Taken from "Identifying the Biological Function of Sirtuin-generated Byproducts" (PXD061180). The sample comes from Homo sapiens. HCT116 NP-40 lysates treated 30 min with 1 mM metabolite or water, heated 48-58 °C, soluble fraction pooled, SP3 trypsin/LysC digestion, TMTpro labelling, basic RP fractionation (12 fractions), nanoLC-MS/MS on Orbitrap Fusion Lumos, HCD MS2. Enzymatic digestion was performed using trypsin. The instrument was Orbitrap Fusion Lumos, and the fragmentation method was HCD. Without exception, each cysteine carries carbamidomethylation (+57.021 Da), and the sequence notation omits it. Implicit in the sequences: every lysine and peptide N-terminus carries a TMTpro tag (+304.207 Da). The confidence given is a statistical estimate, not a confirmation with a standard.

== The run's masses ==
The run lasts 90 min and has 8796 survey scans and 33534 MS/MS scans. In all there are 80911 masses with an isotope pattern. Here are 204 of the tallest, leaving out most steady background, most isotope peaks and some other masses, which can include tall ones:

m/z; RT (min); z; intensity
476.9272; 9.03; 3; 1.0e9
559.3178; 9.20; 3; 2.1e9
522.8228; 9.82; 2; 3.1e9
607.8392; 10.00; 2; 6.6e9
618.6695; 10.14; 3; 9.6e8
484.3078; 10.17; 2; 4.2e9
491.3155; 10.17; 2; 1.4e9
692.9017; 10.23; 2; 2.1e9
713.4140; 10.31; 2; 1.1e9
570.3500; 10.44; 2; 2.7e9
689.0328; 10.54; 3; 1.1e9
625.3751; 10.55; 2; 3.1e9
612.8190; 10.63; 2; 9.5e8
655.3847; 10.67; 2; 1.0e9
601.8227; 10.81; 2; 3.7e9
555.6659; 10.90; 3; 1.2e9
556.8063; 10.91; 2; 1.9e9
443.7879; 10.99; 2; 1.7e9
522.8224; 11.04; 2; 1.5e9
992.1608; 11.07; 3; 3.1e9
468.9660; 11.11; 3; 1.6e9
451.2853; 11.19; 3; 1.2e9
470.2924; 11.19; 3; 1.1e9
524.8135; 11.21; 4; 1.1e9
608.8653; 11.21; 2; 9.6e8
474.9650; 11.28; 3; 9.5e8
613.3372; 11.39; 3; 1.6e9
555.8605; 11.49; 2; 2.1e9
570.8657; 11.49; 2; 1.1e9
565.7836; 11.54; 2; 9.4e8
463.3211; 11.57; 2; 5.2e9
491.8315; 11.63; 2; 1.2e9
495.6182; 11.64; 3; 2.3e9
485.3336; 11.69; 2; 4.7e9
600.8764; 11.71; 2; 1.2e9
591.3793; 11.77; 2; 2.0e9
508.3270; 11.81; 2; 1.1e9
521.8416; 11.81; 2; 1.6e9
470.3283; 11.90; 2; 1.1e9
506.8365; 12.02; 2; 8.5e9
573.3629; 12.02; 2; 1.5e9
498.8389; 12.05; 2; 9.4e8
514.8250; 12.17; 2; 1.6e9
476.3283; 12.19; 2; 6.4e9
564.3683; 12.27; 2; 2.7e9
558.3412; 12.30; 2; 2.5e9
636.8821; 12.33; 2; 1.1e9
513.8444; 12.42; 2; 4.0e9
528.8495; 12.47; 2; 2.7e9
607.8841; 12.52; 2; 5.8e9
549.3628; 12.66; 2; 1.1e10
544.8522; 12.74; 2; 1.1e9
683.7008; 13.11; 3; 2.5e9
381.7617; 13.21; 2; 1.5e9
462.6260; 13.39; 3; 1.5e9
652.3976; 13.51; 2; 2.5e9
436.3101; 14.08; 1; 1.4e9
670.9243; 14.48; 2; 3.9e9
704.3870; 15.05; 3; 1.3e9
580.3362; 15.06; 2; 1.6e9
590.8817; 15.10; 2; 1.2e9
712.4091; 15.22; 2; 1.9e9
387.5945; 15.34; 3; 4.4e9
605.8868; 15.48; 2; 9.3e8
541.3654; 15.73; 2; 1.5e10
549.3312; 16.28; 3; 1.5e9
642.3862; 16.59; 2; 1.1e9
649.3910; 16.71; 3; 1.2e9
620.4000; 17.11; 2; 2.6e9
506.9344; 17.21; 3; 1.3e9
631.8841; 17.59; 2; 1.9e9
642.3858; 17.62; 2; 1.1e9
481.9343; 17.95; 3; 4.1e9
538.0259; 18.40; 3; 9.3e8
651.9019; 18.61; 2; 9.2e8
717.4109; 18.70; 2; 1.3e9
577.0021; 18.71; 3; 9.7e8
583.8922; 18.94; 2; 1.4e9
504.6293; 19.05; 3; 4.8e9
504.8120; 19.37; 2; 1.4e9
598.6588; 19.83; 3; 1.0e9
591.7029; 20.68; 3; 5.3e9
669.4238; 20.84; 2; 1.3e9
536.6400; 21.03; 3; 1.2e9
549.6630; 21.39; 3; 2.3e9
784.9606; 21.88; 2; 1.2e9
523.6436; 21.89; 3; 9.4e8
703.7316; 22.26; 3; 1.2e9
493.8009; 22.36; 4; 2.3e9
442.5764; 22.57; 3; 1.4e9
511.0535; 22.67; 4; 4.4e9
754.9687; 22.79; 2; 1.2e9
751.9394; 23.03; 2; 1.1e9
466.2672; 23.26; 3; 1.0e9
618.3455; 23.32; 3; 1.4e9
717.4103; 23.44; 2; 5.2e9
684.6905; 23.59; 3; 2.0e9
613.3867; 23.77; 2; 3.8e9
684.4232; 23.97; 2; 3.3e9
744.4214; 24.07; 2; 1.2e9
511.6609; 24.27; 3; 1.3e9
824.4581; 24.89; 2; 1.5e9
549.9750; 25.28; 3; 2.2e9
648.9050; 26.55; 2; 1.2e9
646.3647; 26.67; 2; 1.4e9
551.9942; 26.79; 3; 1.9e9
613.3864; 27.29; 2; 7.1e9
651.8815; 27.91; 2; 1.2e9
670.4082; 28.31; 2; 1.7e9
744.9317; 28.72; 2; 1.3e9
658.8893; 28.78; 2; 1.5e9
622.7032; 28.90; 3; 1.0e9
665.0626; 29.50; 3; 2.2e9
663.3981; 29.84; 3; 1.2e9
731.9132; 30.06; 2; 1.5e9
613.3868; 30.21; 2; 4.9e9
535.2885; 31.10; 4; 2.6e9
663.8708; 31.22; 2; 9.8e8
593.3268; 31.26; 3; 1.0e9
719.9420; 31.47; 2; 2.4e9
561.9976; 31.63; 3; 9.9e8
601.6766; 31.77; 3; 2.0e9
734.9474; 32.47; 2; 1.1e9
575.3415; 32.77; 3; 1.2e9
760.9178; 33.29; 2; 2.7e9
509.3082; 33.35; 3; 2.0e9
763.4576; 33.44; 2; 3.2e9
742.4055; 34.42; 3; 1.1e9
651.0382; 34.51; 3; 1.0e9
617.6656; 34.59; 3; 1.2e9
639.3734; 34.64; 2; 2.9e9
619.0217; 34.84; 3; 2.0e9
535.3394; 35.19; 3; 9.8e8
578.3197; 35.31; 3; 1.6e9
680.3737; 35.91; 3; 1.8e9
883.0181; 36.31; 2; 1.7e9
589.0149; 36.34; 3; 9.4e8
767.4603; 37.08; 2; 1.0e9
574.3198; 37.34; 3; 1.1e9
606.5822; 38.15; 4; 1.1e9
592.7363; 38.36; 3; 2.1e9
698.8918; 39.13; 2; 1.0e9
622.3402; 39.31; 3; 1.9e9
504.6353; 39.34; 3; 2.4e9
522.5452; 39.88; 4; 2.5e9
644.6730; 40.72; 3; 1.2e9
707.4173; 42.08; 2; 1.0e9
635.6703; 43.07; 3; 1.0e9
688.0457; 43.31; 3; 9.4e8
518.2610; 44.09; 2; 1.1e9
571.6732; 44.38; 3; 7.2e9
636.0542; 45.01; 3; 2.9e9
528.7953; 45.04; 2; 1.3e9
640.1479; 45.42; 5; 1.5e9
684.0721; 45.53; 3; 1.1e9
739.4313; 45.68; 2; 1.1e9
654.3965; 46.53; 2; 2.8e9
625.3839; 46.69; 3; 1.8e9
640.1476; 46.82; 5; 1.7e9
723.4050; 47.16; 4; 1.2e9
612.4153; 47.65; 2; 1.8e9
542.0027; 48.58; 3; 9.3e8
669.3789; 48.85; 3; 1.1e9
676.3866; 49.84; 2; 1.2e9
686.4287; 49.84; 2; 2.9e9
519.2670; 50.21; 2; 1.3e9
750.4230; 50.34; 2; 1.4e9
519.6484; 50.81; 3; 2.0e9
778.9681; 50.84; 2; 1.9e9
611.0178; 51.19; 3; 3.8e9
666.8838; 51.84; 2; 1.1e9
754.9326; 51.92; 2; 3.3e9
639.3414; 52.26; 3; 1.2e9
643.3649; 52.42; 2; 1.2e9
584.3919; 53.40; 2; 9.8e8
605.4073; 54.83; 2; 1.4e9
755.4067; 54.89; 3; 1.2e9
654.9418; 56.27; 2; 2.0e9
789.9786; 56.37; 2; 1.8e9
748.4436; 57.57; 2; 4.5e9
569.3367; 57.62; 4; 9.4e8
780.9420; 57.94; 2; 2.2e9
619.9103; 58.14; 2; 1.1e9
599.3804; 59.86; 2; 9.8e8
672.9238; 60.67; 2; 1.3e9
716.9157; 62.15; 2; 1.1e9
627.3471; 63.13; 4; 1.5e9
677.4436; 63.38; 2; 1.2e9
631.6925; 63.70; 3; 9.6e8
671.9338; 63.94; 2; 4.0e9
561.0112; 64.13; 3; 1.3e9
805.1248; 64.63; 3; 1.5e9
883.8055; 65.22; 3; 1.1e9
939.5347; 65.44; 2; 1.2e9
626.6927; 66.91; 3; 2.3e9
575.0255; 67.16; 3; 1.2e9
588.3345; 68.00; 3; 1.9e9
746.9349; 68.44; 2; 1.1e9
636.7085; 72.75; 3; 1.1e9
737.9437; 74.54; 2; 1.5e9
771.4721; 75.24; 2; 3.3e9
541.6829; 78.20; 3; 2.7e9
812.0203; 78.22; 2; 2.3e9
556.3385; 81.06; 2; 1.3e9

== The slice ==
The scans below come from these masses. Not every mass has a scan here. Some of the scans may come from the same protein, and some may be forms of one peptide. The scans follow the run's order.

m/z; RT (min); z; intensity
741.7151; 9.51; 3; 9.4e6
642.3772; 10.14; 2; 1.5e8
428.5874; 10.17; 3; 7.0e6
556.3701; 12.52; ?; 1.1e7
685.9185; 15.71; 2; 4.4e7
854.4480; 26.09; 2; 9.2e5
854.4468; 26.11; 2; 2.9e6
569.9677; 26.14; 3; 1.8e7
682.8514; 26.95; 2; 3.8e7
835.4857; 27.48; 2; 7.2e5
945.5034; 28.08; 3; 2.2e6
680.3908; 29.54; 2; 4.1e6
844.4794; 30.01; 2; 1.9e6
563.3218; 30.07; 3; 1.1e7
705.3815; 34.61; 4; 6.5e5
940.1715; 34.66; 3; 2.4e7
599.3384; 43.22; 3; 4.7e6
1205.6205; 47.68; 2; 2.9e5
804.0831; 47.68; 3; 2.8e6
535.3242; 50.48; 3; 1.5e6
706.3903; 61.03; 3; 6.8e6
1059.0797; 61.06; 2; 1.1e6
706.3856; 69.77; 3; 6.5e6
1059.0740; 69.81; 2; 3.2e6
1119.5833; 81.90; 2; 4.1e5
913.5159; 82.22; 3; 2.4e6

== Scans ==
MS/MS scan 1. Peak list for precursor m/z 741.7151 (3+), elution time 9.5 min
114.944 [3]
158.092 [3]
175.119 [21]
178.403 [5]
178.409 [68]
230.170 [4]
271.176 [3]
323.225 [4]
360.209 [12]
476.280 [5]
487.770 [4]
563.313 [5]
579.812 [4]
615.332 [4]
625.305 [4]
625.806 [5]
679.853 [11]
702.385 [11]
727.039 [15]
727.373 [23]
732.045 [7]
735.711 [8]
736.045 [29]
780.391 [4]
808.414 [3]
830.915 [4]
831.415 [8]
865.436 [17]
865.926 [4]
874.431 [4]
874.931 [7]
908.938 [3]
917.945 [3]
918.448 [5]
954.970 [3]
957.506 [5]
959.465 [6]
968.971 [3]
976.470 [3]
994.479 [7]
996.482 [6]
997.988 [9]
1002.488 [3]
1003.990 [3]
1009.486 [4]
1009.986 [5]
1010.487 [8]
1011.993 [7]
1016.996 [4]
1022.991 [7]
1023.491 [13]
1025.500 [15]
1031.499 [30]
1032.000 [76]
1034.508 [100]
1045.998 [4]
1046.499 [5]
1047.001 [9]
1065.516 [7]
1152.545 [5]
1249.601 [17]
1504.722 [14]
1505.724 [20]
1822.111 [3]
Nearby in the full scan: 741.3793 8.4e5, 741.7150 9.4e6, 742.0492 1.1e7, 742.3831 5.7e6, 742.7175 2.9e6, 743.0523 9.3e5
Call: GNSRPGTPSAEGGSTSSTLR
Estimated confidence: 99%
Close rivals: -
Explained peaks:
m/z 736.045: prec-NH3+++
m/z 175.119: y1
m/z 1505.724: y16 iso1
m/z 1249.601: y13
m/z 865.436: y9
m/z 1504.722: y16
m/z 360.209: b4++
m/z 702.385: b4-NH3
m/z 679.853: b11++
m/z 735.711: prec-H2O+++
m/z 831.415: b15++ iso1
m/z 994.479: y10
m/z 874.931: b16++ iso1
m/z 1065.516: y11
m/z 959.465: b18-H2O++
m/z 476.280: b2
m/z 625.806: y13++ iso1
m/z 918.448: b17++ iso1
m/z 957.506: b7-NH3
m/z 563.313: b3
m/z 1152.545: y12
m/z 615.332: b10++
m/z 830.915: b15++
m/z 487.770: b7++
m/z 874.431: b16++
m/z 579.812: b9++
m/z 625.305: y13++
m/z 780.391: b14++
m/z 158.092: y1-NH3
m/z 808.414: y8
m/z 908.938: b17-H2O++
m/z 271.176: y2-NH3
m/z 976.470: y10-H2O
m/z 917.945: b17++

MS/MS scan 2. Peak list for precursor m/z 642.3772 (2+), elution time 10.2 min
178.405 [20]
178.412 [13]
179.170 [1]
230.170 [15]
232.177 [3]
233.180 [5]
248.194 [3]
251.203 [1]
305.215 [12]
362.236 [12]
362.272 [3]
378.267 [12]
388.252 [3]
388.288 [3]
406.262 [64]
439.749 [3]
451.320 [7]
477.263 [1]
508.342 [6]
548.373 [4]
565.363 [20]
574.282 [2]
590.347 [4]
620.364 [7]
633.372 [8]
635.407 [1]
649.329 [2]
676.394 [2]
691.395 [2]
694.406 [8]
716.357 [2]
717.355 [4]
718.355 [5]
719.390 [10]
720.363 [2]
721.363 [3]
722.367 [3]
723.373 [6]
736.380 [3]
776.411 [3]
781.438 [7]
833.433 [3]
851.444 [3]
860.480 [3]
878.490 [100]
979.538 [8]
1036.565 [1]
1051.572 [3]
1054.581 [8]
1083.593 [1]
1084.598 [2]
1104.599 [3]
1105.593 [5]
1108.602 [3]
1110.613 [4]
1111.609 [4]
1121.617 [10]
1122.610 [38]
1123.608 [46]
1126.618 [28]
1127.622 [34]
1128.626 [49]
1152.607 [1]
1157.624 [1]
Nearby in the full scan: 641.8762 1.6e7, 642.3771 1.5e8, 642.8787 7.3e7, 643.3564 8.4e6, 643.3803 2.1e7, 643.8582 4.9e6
Call: TPSEGGK
Estimated confidence: 99%
Close rivals: -
Explained peaks:
m/z 878.490: y6
m/z 406.262: b1
m/z 565.363: y3
m/z 378.267: a1
m/z 305.215: intact tag
m/z 719.390: b4
m/z 633.372: prec-H2O++
m/z 694.406: y4
m/z 451.320: y1
m/z 781.438: y5
m/z 508.342: y2
m/z 590.347: b3
m/z 776.411: b5
m/z 860.480: y6-H2O
m/z 439.749: y6++
m/z 833.433: b6
m/z 691.395: a4
m/z 676.394: y4-H2O

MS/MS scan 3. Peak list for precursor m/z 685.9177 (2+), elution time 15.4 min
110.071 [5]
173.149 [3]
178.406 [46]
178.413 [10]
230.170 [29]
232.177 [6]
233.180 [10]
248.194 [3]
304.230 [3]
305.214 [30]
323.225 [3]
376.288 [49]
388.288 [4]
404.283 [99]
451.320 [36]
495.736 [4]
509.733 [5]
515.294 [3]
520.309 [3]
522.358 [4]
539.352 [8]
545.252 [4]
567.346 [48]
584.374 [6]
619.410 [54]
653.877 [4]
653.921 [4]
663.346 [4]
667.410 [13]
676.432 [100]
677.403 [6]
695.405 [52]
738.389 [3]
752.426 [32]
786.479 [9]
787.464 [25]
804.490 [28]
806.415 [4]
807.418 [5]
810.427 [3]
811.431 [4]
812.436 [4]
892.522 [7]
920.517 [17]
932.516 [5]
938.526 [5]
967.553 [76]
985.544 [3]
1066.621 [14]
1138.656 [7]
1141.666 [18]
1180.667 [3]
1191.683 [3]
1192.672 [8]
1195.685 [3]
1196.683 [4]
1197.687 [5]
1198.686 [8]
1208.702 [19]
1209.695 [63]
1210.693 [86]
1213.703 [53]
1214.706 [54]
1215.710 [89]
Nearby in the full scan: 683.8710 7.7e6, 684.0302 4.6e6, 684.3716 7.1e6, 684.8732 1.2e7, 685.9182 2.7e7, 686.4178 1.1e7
Call: VYQGPAK
Estimated confidence: 99%
Close rivals: -
Explained peaks:
m/z 676.432: y4
m/z 404.283: b1
m/z 967.553: y6
m/z 619.410: y3
m/z 695.405: b3
m/z 376.288: a1
m/z 567.346: b2
m/z 451.320: y1
m/z 752.426: b4
m/z 305.214: intact tag
m/z 804.490: y5
m/z 787.464: y5-NH3
m/z 920.517: b6
m/z 667.410: a3
m/z 539.352: a2
m/z 892.522: a6
m/z 677.403: prec-NH3++
m/z 522.358: y2

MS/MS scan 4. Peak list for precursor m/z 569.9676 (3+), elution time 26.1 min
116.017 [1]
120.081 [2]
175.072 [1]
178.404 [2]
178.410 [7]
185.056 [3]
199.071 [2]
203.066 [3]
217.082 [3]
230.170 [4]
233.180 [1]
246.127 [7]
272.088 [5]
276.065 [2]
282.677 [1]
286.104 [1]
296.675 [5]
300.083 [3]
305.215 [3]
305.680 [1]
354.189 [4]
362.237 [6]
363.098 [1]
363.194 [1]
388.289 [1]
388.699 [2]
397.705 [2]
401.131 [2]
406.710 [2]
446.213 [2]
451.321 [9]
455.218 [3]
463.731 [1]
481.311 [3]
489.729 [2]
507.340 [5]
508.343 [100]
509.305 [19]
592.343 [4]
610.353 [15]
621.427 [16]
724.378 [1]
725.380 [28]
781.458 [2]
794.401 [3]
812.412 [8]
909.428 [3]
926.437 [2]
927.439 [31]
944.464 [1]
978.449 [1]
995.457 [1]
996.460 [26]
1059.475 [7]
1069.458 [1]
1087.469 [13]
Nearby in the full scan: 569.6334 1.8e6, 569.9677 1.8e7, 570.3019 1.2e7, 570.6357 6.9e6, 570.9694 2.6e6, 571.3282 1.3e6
Call: GFTDSDCIGK
Estimated confidence: 99%
Close rivals: -
Explained peaks:
m/z 508.343: y2
m/z 927.439: b6
m/z 725.380: b4
m/z 509.305: b2
m/z 621.427: y3
m/z 610.353: b3
m/z 1087.469: b7
m/z 451.321: y1
m/z 812.412: b5
m/z 1059.475: a7
m/z 362.237: b1
m/z 592.343: b3-H2O
m/z 203.066: DS internal
m/z 305.215: intact tag
m/z 909.428: b6-H2O
m/z 185.056: DS-H2O internal
m/z 217.082: TD internal
m/z 481.311: a2
m/z 794.401: b5-H2O
m/z 276.065: DC internal
m/z 781.458: y4
m/z 120.081: imm F
m/z 199.071: TD-H2O internal
m/z 363.098: SDC internal
m/z 175.072: DS-CO internal
m/z 1069.458: b7-H2O

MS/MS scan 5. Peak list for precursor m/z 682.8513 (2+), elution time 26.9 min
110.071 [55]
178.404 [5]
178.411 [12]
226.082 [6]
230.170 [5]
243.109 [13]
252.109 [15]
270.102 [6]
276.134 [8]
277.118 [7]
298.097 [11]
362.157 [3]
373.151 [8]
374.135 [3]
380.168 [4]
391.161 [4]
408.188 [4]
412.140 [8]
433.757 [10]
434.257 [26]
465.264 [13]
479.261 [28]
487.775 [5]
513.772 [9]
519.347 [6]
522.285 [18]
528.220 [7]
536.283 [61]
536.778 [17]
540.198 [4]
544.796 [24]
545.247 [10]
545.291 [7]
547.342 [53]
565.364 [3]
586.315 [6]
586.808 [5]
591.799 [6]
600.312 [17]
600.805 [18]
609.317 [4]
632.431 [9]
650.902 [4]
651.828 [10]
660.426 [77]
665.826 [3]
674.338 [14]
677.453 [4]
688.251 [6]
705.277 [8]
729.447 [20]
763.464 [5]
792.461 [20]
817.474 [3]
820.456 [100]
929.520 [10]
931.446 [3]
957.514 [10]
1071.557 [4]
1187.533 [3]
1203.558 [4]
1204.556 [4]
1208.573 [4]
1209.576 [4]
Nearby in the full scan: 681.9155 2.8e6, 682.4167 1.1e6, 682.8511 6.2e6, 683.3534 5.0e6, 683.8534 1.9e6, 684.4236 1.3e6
Call: ELICHNQF
Estimated confidence: 99%
Close rivals: -
Explained peaks:
m/z 820.456: b4
m/z 660.426: b3
m/z 536.283: b6++
m/z 110.071: imm H
m/z 547.342: b2
m/z 479.261: b5++
m/z 434.257: b1
m/z 792.461: a4
m/z 600.312: b7++
m/z 252.109: HN internal
m/z 674.338: prec-NH3++
m/z 243.109: NQ internal
m/z 298.097: CH internal
m/z 957.514: b5
m/z 545.247: y4
m/z 929.520: a5
m/z 632.431: a3
m/z 705.277: y5
m/z 412.140: CHN internal
m/z 276.134: y2-H2O
m/z 528.220: y4-NH3
m/z 277.118: y2-NH3
m/z 688.251: y5-NH3
m/z 519.347: a2
m/z 270.102: CH-CO internal
m/z 591.799: b7-NH3++
m/z 540.198: CHNQ internal
m/z 391.161: y3-NH3
m/z 408.188: y3
m/z 1071.557: b6
m/z 380.168: HNQ internal
m/z 931.446: y7

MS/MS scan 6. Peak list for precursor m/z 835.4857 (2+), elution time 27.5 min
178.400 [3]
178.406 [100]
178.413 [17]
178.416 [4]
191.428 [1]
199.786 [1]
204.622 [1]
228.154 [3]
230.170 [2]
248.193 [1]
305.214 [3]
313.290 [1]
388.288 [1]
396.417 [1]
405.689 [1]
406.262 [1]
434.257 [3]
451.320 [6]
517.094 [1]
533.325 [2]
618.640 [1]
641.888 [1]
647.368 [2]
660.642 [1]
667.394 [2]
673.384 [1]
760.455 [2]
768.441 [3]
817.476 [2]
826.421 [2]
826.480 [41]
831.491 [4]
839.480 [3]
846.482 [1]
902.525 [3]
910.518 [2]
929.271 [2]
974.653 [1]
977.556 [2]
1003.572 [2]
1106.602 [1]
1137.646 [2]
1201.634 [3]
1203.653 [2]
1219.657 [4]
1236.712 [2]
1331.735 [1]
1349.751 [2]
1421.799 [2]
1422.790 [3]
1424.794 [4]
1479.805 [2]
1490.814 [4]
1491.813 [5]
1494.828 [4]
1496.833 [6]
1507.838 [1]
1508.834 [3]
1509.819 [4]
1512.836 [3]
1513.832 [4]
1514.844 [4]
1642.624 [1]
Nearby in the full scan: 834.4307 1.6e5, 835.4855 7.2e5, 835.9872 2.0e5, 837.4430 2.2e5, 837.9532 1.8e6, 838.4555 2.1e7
Call: EVNLAATTDK
Estimated confidence: 99%
Close rivals: -
Explained peaks:
m/z 826.480: prec-H2O++
m/z 451.320: y1
m/z 831.491: b5
m/z 1219.657: b9
m/z 902.525: b6
m/z 839.480: y5
m/z 434.257: b1
m/z 768.441: y4
m/z 1201.634: b9-H2O
m/z 305.214: intact tag
m/z 760.455: b4
m/z 1137.646: y8
m/z 647.368: b3
m/z 910.518: y6
m/z 1236.712: y9
m/z 1003.572: b7
m/z 533.325: b2
m/z 667.394: y3
m/z 406.262: a1

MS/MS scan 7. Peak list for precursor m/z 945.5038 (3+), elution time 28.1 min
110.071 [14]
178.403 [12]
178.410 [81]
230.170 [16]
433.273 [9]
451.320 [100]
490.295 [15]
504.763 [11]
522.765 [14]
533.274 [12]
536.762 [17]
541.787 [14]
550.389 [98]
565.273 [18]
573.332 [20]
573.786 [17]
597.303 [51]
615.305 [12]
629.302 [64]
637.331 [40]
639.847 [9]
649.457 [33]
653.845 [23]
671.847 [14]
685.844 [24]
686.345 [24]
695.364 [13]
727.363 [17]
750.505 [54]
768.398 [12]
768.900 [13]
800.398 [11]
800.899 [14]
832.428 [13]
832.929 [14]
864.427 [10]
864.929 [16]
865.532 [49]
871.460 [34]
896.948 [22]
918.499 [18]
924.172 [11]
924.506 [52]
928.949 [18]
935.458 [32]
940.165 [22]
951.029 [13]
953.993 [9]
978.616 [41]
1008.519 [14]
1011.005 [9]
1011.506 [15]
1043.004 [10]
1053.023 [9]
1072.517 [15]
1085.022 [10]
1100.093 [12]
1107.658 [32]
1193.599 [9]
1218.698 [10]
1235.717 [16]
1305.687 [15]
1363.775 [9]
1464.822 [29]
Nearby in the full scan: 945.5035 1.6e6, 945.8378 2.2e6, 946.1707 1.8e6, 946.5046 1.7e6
Call: GAGM[Oxidation]P[Oxidation]GQHGQITQQELDTVVK
Estimated confidence: 70%
Close rivals: something else, 30%
Explained peaks:
m/z 451.320: y1
m/z 550.389: y2
m/z 629.302: b10++
m/z 750.505: y4
m/z 865.532: y5
m/z 978.616: y6
m/z 637.331: b4
m/z 871.460: b7-CH4SO
m/z 649.457: y3
m/z 935.458: b7
m/z 1107.658: y7
m/z 1464.822: y10
m/z 686.345: b11++ iso1
m/z 685.844: b11++
m/z 573.332: b4-CH4SO
m/z 565.273: b9++
m/z 928.949: b15++
m/z 536.762: b8++
m/z 727.363: b12-H2O++
m/z 1235.717: y8
m/z 864.929: b14++ iso1
m/z 1072.517: b8
m/z 490.295: b3
m/z 110.071: imm H
m/z 800.899: b13++ iso1
m/z 1008.519: b8-CH4SO
m/z 924.172: prec-CH4SO+++
m/z 800.398: b13++
m/z 1218.698: y8-NH3
m/z 1085.022: b18-NH3++
m/z 864.427: b14++
m/z 1043.004: b17++
m/z 1193.599: b10-CH4SO
m/z 1363.775: y9
m/z 433.273: b2

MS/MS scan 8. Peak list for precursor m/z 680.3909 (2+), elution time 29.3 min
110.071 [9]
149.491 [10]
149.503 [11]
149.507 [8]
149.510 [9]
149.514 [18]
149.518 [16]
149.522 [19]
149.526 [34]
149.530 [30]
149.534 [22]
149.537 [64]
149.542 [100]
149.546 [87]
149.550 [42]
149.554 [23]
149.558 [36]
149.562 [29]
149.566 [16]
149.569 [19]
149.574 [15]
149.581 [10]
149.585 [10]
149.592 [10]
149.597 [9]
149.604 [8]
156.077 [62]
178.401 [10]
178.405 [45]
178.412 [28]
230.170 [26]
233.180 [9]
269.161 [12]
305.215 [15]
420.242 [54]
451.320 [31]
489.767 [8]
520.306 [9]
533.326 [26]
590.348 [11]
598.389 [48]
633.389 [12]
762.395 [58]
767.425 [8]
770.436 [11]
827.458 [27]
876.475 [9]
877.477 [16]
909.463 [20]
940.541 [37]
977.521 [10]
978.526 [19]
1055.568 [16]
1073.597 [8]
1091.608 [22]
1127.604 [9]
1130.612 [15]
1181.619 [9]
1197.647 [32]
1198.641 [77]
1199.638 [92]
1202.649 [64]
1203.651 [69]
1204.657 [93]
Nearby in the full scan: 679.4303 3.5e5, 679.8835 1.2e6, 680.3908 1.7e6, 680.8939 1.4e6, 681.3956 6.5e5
Call: DLGGDFK
Estimated confidence: 98%
Close rivals: -
Explained peaks:
m/z 762.395: b5
m/z 420.242: b1
m/z 598.389: y2
m/z 940.541: y6
m/z 451.320: y1
m/z 827.458: y5
m/z 533.326: b2
m/z 909.463: b6
m/z 305.215: intact tag
m/z 770.436: y4
m/z 590.348: b3

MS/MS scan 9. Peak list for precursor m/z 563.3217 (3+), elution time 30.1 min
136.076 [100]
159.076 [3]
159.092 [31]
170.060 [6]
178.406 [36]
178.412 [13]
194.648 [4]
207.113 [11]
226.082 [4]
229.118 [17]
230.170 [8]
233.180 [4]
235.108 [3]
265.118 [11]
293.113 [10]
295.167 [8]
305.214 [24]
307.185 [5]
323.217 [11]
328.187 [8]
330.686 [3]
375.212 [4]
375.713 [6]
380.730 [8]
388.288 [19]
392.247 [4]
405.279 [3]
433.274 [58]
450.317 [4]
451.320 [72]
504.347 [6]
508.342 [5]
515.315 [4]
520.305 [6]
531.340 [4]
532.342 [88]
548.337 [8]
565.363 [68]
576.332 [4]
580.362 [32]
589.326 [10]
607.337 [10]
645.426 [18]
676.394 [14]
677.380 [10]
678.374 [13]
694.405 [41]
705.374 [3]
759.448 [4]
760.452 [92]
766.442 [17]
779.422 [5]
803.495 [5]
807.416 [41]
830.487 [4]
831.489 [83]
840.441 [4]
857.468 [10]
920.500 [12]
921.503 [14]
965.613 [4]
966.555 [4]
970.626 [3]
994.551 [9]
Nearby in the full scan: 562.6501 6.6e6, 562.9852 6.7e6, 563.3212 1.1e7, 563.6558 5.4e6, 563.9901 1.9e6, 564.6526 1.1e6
Call: QVLDAYENK
Estimated confidence: 99%
Close rivals: -
Explained peaks:
m/z 136.076: imm Y
m/z 760.452: b4
m/z 532.342: b2
m/z 831.489: b5
m/z 451.320: y1
m/z 565.363: y2
m/z 433.274: b1
m/z 694.405: y3
m/z 305.214: intact tag
m/z 645.426: b3
m/z 229.118: LD internal
m/z 676.394: y3-H2O
m/z 207.113: AY-CO internal
m/z 265.118: YE-CO internal
m/z 677.380: y3-NH3
m/z 857.468: y4
m/z 293.113: YE internal
m/z 994.551: b6
m/z 548.337: y2-NH3
m/z 328.187: VLD internal
m/z 504.347: a2
m/z 803.495: a5
m/z 515.315: b2-NH3
m/z 966.555: a6
m/z 840.441: y4-NH3
m/z 405.279: a1
m/z 235.108: AY internal

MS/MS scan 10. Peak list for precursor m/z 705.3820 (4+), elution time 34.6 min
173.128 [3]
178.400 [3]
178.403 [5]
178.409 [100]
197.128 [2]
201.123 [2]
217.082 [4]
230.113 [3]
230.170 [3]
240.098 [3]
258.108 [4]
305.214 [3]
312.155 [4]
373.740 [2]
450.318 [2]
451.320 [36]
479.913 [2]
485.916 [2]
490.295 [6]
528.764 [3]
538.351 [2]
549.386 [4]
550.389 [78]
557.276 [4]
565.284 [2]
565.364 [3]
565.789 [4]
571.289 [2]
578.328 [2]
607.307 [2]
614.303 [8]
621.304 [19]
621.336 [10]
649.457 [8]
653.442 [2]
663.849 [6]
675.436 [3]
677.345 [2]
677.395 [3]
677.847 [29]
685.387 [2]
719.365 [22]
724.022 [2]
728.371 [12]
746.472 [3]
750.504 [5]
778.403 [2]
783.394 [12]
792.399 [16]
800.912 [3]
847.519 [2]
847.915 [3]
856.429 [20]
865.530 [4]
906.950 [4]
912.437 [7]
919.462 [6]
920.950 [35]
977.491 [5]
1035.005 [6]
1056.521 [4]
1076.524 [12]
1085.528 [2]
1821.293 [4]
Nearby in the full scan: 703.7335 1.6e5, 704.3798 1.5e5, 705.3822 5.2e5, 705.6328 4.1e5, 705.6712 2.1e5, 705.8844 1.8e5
Call: GAGM[Oxidation]PGQHGQITQQELDTVVK
Estimated confidence: 90%
Close rivals: GAGMP[Oxidation]GQHGQITQQELDTVVK, 10%
The fragments leave the site open.
Explained peaks, assuming the first:
m/z 550.389: y2
m/z 451.320: y1
m/z 920.950: b15++
m/z 677.847: b11++
m/z 719.365: b12-H2O++
m/z 856.429: b14++
m/z 621.304: b10++
m/z 792.399: b13++
m/z 728.371: b12++
m/z 1076.524: b18-H2O++
m/z 783.394: b13-H2O++
m/z 649.457: y3
m/z 912.437: b15-NH3++
m/z 919.462: b7
m/z 1035.005: b17++
m/z 490.295: b3
m/z 977.491: b16++
m/z 750.504: y4
m/z 865.530: y5
m/z 258.108: QE internal
m/z 557.276: b9++
m/z 1056.521: b8
m/z 217.082: DT internal
m/z 847.915: b14-NH3++
m/z 230.113: TQ internal
m/z 173.128: TV-CO internal
m/z 305.214: intact tag
m/z 240.098: QE-H2O internal
m/z 528.764: b8++
m/z 847.519: y5-H2O
m/z 201.123: TV internal
m/z 1085.528: b18++

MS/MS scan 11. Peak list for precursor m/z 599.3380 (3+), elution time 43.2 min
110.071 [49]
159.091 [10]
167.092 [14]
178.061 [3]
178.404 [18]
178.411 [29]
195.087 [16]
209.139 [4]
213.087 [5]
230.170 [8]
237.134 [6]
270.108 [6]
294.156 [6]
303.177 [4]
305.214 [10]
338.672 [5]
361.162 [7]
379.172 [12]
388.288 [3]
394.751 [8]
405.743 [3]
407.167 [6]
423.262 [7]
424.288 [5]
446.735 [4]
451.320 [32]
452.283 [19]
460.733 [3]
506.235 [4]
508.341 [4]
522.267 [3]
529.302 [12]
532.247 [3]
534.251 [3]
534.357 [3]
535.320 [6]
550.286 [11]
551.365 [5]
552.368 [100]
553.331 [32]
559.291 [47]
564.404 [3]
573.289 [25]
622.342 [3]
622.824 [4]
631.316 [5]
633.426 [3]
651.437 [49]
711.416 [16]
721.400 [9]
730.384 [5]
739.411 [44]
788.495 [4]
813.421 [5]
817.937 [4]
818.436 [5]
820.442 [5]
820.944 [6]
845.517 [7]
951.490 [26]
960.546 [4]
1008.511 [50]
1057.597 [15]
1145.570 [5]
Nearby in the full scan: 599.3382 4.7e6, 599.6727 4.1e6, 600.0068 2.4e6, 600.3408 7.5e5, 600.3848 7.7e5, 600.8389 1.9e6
Call: FTWPDGHVTK
Estimated confidence: 99%
Close rivals: -
Explained peaks:
m/z 552.368: y2
m/z 1008.511: b6
m/z 110.071: imm H
m/z 651.437: y3
m/z 739.411: b3
m/z 451.320: y1
m/z 553.331: b2
m/z 951.490: b5
m/z 573.289: b7++
m/z 452.283: b1
m/z 711.416: a3
m/z 195.087: GH internal
m/z 1057.597: y7
m/z 167.092: GH-CO internal
m/z 529.302: y7++
m/z 159.091: imm W
m/z 305.214: intact tag
m/z 721.400: b3-H2O
m/z 394.751: y4++
m/z 845.517: y5
m/z 423.262: y5++
m/z 407.167: PDGH internal
m/z 535.320: b2-H2O
m/z 237.134: HV internal
m/z 270.108: PDG internal
m/z 294.156: GHV internal
m/z 1145.570: b7
m/z 424.288: a1
m/z 213.087: PD internal
m/z 960.546: y6
m/z 209.139: HV-CO internal
m/z 506.235: PDGHV internal
m/z 788.495: y4
m/z 622.824: b8++
m/z 622.342: y8++
m/z 534.357: y2-H2O
m/z 633.426: y3-H2O

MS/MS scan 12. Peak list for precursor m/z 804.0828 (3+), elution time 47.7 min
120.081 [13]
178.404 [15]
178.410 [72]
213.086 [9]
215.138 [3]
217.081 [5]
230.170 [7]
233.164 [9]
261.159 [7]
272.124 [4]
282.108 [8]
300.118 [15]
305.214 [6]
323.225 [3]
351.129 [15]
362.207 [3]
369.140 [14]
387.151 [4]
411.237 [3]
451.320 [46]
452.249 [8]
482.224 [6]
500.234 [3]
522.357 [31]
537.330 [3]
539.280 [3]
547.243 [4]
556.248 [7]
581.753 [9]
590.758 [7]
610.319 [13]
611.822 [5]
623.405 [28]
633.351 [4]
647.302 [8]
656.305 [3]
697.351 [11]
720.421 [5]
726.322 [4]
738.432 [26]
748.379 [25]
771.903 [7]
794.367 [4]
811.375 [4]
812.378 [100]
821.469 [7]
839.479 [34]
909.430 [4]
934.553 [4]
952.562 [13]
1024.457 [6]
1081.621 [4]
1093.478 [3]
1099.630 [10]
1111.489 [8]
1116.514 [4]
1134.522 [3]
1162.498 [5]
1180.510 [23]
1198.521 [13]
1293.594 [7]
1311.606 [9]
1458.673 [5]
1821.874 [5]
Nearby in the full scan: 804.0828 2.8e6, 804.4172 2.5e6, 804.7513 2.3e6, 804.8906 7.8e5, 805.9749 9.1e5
Call: M[Oxidation]SASDPN[Deamidated]SSIFLTDTAK
Estimated confidence: 99%
Close rivals: -
Explained peaks:
m/z 812.378: b5
m/z 451.320: y1
m/z 839.479: y5
m/z 522.357: y2
m/z 623.405: y3
m/z 738.432: y4
m/z 748.379: b5-CH4SO
m/z 1180.510: b9-H2O
m/z 300.118: SDP internal
m/z 610.319: b3
m/z 952.562: y6
m/z 120.081: imm F
m/z 1198.521: b9
m/z 697.351: b4
m/z 1099.630: y7
m/z 233.164: IF-CO internal
m/z 1311.606: b10
m/z 213.086: DP internal
m/z 647.302: PN[Deamidated]SSIF internal
m/z 282.108: SDP-H2O internal
m/z 1111.489: b8
m/z 452.249: b1
m/z 821.469: y5-H2O
m/z 261.159: IF internal
m/z 1293.594: b10-H2O
m/z 1024.457: b7
m/z 305.214: intact tag
m/z 1458.673: b11
m/z 217.081: TD internal
m/z 720.421: y4-H2O
m/z 794.367: b5-H2O
m/z 1081.621: y7-H2O
m/z 934.553: y6-H2O
m/z 633.351: b4-CH4SO
m/z 387.151: PN[Deamidated]SS internal
m/z 909.430: b6
m/z 1134.522: b9-CH4SO
m/z 411.237: y5-H2O++
m/z 539.280: b2
m/z 362.207: FLT internal
m/z 500.234: PN[Deamidated]SSI internal
m/z 215.138: LT internal
m/z 1093.478: b8-H2O

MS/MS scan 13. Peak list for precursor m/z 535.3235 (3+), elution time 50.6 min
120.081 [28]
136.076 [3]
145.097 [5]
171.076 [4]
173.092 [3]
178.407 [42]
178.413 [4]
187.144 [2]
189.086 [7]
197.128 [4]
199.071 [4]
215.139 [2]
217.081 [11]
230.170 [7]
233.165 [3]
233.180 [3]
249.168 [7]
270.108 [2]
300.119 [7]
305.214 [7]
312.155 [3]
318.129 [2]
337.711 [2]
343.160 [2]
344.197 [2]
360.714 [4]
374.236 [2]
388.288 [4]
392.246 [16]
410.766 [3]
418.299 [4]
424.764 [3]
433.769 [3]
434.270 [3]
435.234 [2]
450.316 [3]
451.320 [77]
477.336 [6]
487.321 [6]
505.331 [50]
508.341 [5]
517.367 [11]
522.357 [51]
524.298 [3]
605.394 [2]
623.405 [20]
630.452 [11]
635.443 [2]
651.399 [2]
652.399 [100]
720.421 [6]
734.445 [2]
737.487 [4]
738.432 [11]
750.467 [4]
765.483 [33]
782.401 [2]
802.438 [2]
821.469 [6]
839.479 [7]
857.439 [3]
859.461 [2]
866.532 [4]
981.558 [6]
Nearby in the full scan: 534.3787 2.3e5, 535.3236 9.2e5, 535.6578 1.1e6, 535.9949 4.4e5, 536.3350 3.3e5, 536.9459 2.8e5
Against scan 12, the neutral mass is about 806.28 Da lighter. The peaks in common include scan 12's y1, y2, y3, y4 and y5. Shifted by that mass: scan 12's b9 to 392.246 (b1 here), b10 to 505.331 (b2 here), b11 to 652.399 (b3 here).
Call: SIFLTDTAK
Estimated confidence: 99%
Close rivals: -
Explained peaks:
m/z 652.399: b3
m/z 451.320: y1
m/z 522.357: y2
m/z 505.331: b2
m/z 765.483: b4
m/z 120.081: imm F
m/z 623.405: y3
m/z 392.246: b1
m/z 217.081: TD internal
m/z 738.432: y4
m/z 300.119: TDT-H2O internal
m/z 305.214: intact tag
m/z 189.086: TD-CO internal
m/z 839.479: y5
m/z 720.421: y4-H2O
m/z 487.321: b2-H2O
m/z 981.558: b6
m/z 821.469: y5-H2O
m/z 477.336: a2
m/z 145.097: TA-CO internal
m/z 197.128: LT-H2O internal
m/z 199.071: TD-H2O internal
m/z 360.714: y4-H2O++
m/z 866.532: b5
m/z 737.487: a4
m/z 173.092: TA internal
m/z 215.139: LT internal
m/z 318.129: TDT internal
m/z 187.144: LT-CO internal
m/z 605.394: y3-H2O

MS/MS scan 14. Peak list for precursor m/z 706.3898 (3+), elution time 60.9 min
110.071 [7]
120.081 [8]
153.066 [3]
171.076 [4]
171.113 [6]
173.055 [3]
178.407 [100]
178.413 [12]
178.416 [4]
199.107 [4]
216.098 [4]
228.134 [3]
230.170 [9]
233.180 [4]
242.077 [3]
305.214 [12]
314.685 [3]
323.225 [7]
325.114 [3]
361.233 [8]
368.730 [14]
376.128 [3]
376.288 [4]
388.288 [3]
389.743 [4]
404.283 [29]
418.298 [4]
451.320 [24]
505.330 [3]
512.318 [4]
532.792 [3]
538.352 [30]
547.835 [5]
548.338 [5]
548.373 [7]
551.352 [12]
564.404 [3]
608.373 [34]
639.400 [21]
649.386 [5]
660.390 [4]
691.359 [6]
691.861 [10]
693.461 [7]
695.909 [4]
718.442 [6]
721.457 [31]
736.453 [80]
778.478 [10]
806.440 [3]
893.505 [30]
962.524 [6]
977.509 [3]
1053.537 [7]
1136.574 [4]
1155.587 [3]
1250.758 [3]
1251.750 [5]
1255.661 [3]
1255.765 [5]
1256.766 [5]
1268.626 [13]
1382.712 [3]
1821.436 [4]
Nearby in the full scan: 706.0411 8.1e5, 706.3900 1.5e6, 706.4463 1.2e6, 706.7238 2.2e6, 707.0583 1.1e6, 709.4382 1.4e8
Call: VFGIGDCTNLPTSK
Estimated confidence: 99%
Close rivals: -
Explained peaks:
m/z 736.453: y4
m/z 608.373: b3
m/z 721.457: b4
m/z 893.505: b6
m/z 538.352: y2
m/z 404.283: b1
m/z 451.320: y1
m/z 639.400: y3
m/z 368.730: y4++
m/z 1268.626: b9
m/z 305.214: intact tag
m/z 551.352: b2
m/z 778.478: b5
m/z 120.081: imm F
m/z 1053.537: b7
m/z 693.461: a4
m/z 171.113: GI internal
m/z 718.442: y4-H2O
m/z 376.288: a1
m/z 199.107: PT internal
m/z 216.098: TN internal
m/z 1136.574: b8-H2O
m/z 376.128: CTN internal
m/z 173.055: GD internal
m/z 228.134: NL internal

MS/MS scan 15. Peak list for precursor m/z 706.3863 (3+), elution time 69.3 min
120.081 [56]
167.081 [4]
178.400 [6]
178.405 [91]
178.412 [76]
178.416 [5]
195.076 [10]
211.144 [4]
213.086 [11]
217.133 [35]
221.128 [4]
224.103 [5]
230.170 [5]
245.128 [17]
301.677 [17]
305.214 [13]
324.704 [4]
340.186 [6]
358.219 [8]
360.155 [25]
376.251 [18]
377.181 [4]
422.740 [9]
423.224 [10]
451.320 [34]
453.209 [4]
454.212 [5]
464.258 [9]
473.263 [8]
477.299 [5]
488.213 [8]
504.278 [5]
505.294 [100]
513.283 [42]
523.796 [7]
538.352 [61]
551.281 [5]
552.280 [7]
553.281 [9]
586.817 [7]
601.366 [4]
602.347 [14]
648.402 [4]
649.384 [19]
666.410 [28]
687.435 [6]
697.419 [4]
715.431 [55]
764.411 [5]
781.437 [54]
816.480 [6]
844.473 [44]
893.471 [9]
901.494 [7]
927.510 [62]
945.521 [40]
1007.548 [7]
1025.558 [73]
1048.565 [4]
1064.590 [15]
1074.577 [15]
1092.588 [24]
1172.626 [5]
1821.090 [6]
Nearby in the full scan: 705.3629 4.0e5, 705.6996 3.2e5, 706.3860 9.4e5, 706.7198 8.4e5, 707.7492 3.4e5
Call: AEPLETFPFDQSK
Estimated confidence: 99%
Close rivals: -
Explained peaks:
m/z 505.294: b2
m/z 1025.558: y6
m/z 927.510: b6-H2O
m/z 538.352: y2
m/z 120.081: imm F
m/z 715.431: b4
m/z 781.437: y4
m/z 844.473: b5
m/z 513.283: y6++
m/z 945.521: b6
m/z 217.133: FP-CO internal
m/z 451.320: y1
m/z 666.410: y3
m/z 360.155: PFD internal
m/z 1092.588: b7
m/z 649.384: y3-NH3
m/z 376.251: b1
m/z 245.128: FP internal
m/z 1074.577: b7-H2O
m/z 1064.590: a7
m/z 602.347: b3
m/z 305.214: intact tag
m/z 488.213: PFDQ internal
m/z 1007.548: y6-H2O
m/z 586.817: y7++
m/z 687.435: a4
m/z 340.186: EPL internal
m/z 816.480: a5
m/z 477.299: a2
m/z 764.411: y4-NH3
m/z 504.278: y6-H2O++
m/z 1172.626: y7
m/z 697.419: b4-H2O
m/z 324.704: y3-H2O++
m/z 648.402: y3-H2O
m/z 211.144: PL internal

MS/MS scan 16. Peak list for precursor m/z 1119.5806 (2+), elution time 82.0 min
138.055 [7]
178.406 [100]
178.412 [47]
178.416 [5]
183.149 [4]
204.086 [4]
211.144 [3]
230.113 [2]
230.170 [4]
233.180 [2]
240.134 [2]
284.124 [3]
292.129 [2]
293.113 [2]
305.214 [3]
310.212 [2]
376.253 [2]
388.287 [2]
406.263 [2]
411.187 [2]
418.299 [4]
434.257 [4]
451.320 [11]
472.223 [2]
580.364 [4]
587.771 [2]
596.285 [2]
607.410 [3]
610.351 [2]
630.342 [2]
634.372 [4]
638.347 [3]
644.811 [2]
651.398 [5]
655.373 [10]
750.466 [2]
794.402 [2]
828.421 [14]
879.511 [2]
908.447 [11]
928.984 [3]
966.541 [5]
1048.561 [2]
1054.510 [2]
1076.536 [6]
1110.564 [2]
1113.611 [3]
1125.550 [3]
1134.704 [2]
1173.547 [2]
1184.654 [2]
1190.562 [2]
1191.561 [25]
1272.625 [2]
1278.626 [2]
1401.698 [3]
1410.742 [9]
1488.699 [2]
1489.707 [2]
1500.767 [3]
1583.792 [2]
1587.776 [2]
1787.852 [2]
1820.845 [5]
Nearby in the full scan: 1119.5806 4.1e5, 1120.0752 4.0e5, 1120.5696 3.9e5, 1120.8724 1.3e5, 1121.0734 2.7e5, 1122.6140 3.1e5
Call: EGFW[Trp->Kynurenin]PEAFSEVAEK
Estimated confidence: 90%
Close rivals: -
Explained peaks:
m/z 828.421: b4
m/z 451.320: y1
m/z 1410.742: y10
m/z 651.398: y3
m/z 966.541: y6
m/z 434.257: b1
m/z 580.364: y2
m/z 634.372: y3-NH3
m/z 638.347: b3
m/z 305.214: intact tag
m/z 1113.611: y7
m/z 1125.550: b7
m/z 1272.625: b8
m/z 750.466: y4
m/z 1054.510: b6
m/z 610.351: a3
m/z 406.263: a1
m/z 1184.654: y8
m/z 1587.776: b11
m/z 1787.852: b13
m/z 879.511: y5
m/z 1489.707: b10 iso1
m/z 1583.792: y11-NH3
m/z 1488.699: b10

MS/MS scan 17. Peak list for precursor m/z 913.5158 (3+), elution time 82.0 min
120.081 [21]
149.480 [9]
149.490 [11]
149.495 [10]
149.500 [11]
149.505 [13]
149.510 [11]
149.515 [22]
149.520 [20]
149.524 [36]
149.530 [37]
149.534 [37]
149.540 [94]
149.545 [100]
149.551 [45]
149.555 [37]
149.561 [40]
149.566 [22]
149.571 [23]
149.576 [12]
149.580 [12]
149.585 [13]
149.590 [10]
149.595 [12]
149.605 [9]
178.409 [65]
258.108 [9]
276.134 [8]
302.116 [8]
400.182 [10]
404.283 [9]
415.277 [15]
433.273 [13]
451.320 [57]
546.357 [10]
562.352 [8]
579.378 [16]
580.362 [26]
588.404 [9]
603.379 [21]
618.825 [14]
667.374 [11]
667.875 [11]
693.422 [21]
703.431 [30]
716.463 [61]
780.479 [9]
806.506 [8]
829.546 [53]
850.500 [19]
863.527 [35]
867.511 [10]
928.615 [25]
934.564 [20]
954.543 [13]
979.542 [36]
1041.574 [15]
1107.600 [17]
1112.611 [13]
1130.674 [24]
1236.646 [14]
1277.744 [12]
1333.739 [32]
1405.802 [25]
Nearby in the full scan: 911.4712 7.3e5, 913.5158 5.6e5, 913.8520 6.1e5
Call: QLGIIVSDFQPSSQAGLNQK
Estimated confidence: 99%
Close rivals: -
Explained peaks:
m/z 716.463: b4
m/z 451.320: y1
m/z 829.546: b5
m/z 863.527: y5
m/z 1333.739: y10
m/z 928.615: b6
m/z 1405.802: b10
m/z 1130.674: b8
m/z 120.081: imm F
m/z 693.422: y3
m/z 603.379: b3
m/z 934.564: y6
m/z 579.378: y2
m/z 433.273: b1
m/z 1277.744: b9
m/z 667.875: y10++ iso1
m/z 667.374: y10++
m/z 546.357: b2
m/z 400.182: QPSS internal
m/z 562.352: y2-NH3
m/z 806.506: y4

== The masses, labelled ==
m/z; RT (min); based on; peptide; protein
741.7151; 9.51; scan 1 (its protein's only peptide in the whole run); GNSRPGTPSAEGGSTSSTLR; GTF2F1 (rests on one peptide)
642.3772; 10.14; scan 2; TPSEGGK; HSD17B4
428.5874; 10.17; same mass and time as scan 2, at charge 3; TPSEGGK; HSD17B4
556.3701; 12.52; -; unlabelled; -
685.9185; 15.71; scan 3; VYQGPAK; HSD17B4
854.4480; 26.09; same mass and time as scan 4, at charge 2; GFTDSDCIGK; WARS1
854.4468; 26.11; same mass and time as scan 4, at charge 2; GFTDSDCIGK; WARS1
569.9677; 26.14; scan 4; GFTDSDCIGK; WARS1
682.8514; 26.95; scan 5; ELICHNQF; HSD17B4
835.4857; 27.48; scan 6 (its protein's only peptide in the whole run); EVNLAATTDK; RASSF5 (rests on one peptide)
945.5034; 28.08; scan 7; GAGM[Oxidation]P[Oxidation]GQHGQITQQELDTVVK (uncertain); LMAN1, if the peptide is right
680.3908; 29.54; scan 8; DLGGDFK; HSD17B4
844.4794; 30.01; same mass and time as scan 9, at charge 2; QVLDAYENK; WARS1
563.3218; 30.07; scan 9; QVLDAYENK; WARS1
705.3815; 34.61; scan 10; GAGM[Oxidation]PGQHGQITQQELDTVVK (site uncertain); LMAN1
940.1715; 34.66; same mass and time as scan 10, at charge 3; GAGM[Oxidation]PGQHGQITQQELDTVVK (site uncertain); LMAN1
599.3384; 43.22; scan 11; FTWPDGHVTK; TMLHE
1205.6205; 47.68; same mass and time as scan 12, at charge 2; M[Oxidation]SASDPN[Deamidated]SSIFLTDTAK; WARS1
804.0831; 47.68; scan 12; M[Oxidation]SASDPN[Deamidated]SSIFLTDTAK; WARS1
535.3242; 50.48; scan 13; SIFLTDTAK; WARS1
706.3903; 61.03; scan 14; VFGIGDCTNLPTSK; SQOR
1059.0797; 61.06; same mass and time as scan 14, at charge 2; VFGIGDCTNLPTSK; SQOR
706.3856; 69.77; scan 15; AEPLETFPFDQSK; SQOR
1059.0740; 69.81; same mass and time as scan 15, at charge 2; AEPLETFPFDQSK; SQOR
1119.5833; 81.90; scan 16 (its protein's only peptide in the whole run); EGFW[Trp->Kynurenin]PEAFSEVAEK; EIF1AD (rests on one peptide)
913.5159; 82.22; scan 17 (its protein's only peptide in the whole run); QLGIIVSDFQPSSQAGLNQK; MED10 (rests on one peptide)

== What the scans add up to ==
- Scans 2, 3, 5 and 8: 4 peptides of Peroxisomal multifunctional enzyme type 2 (HSD17B4, P51659). These scans cover residues 40-46, 452-459, 615-621 and 675-681 of its 736 residues.
- Scans 4, 9, 12 and 13: 4 peptides of Tryptophan--tRNA ligase, cytoplasmic (WARS1, P23381). These scans cover residues 145-153, 268-277 and 350-366 of its 471 residues.
- Scans 14 and 15: 2 peptides of Sulfide:quinone oxidoreductase, mitochondrial (SQOR, Q9Y6N5). These scans cover residues 331-344 and 397-409 of its 450 residues.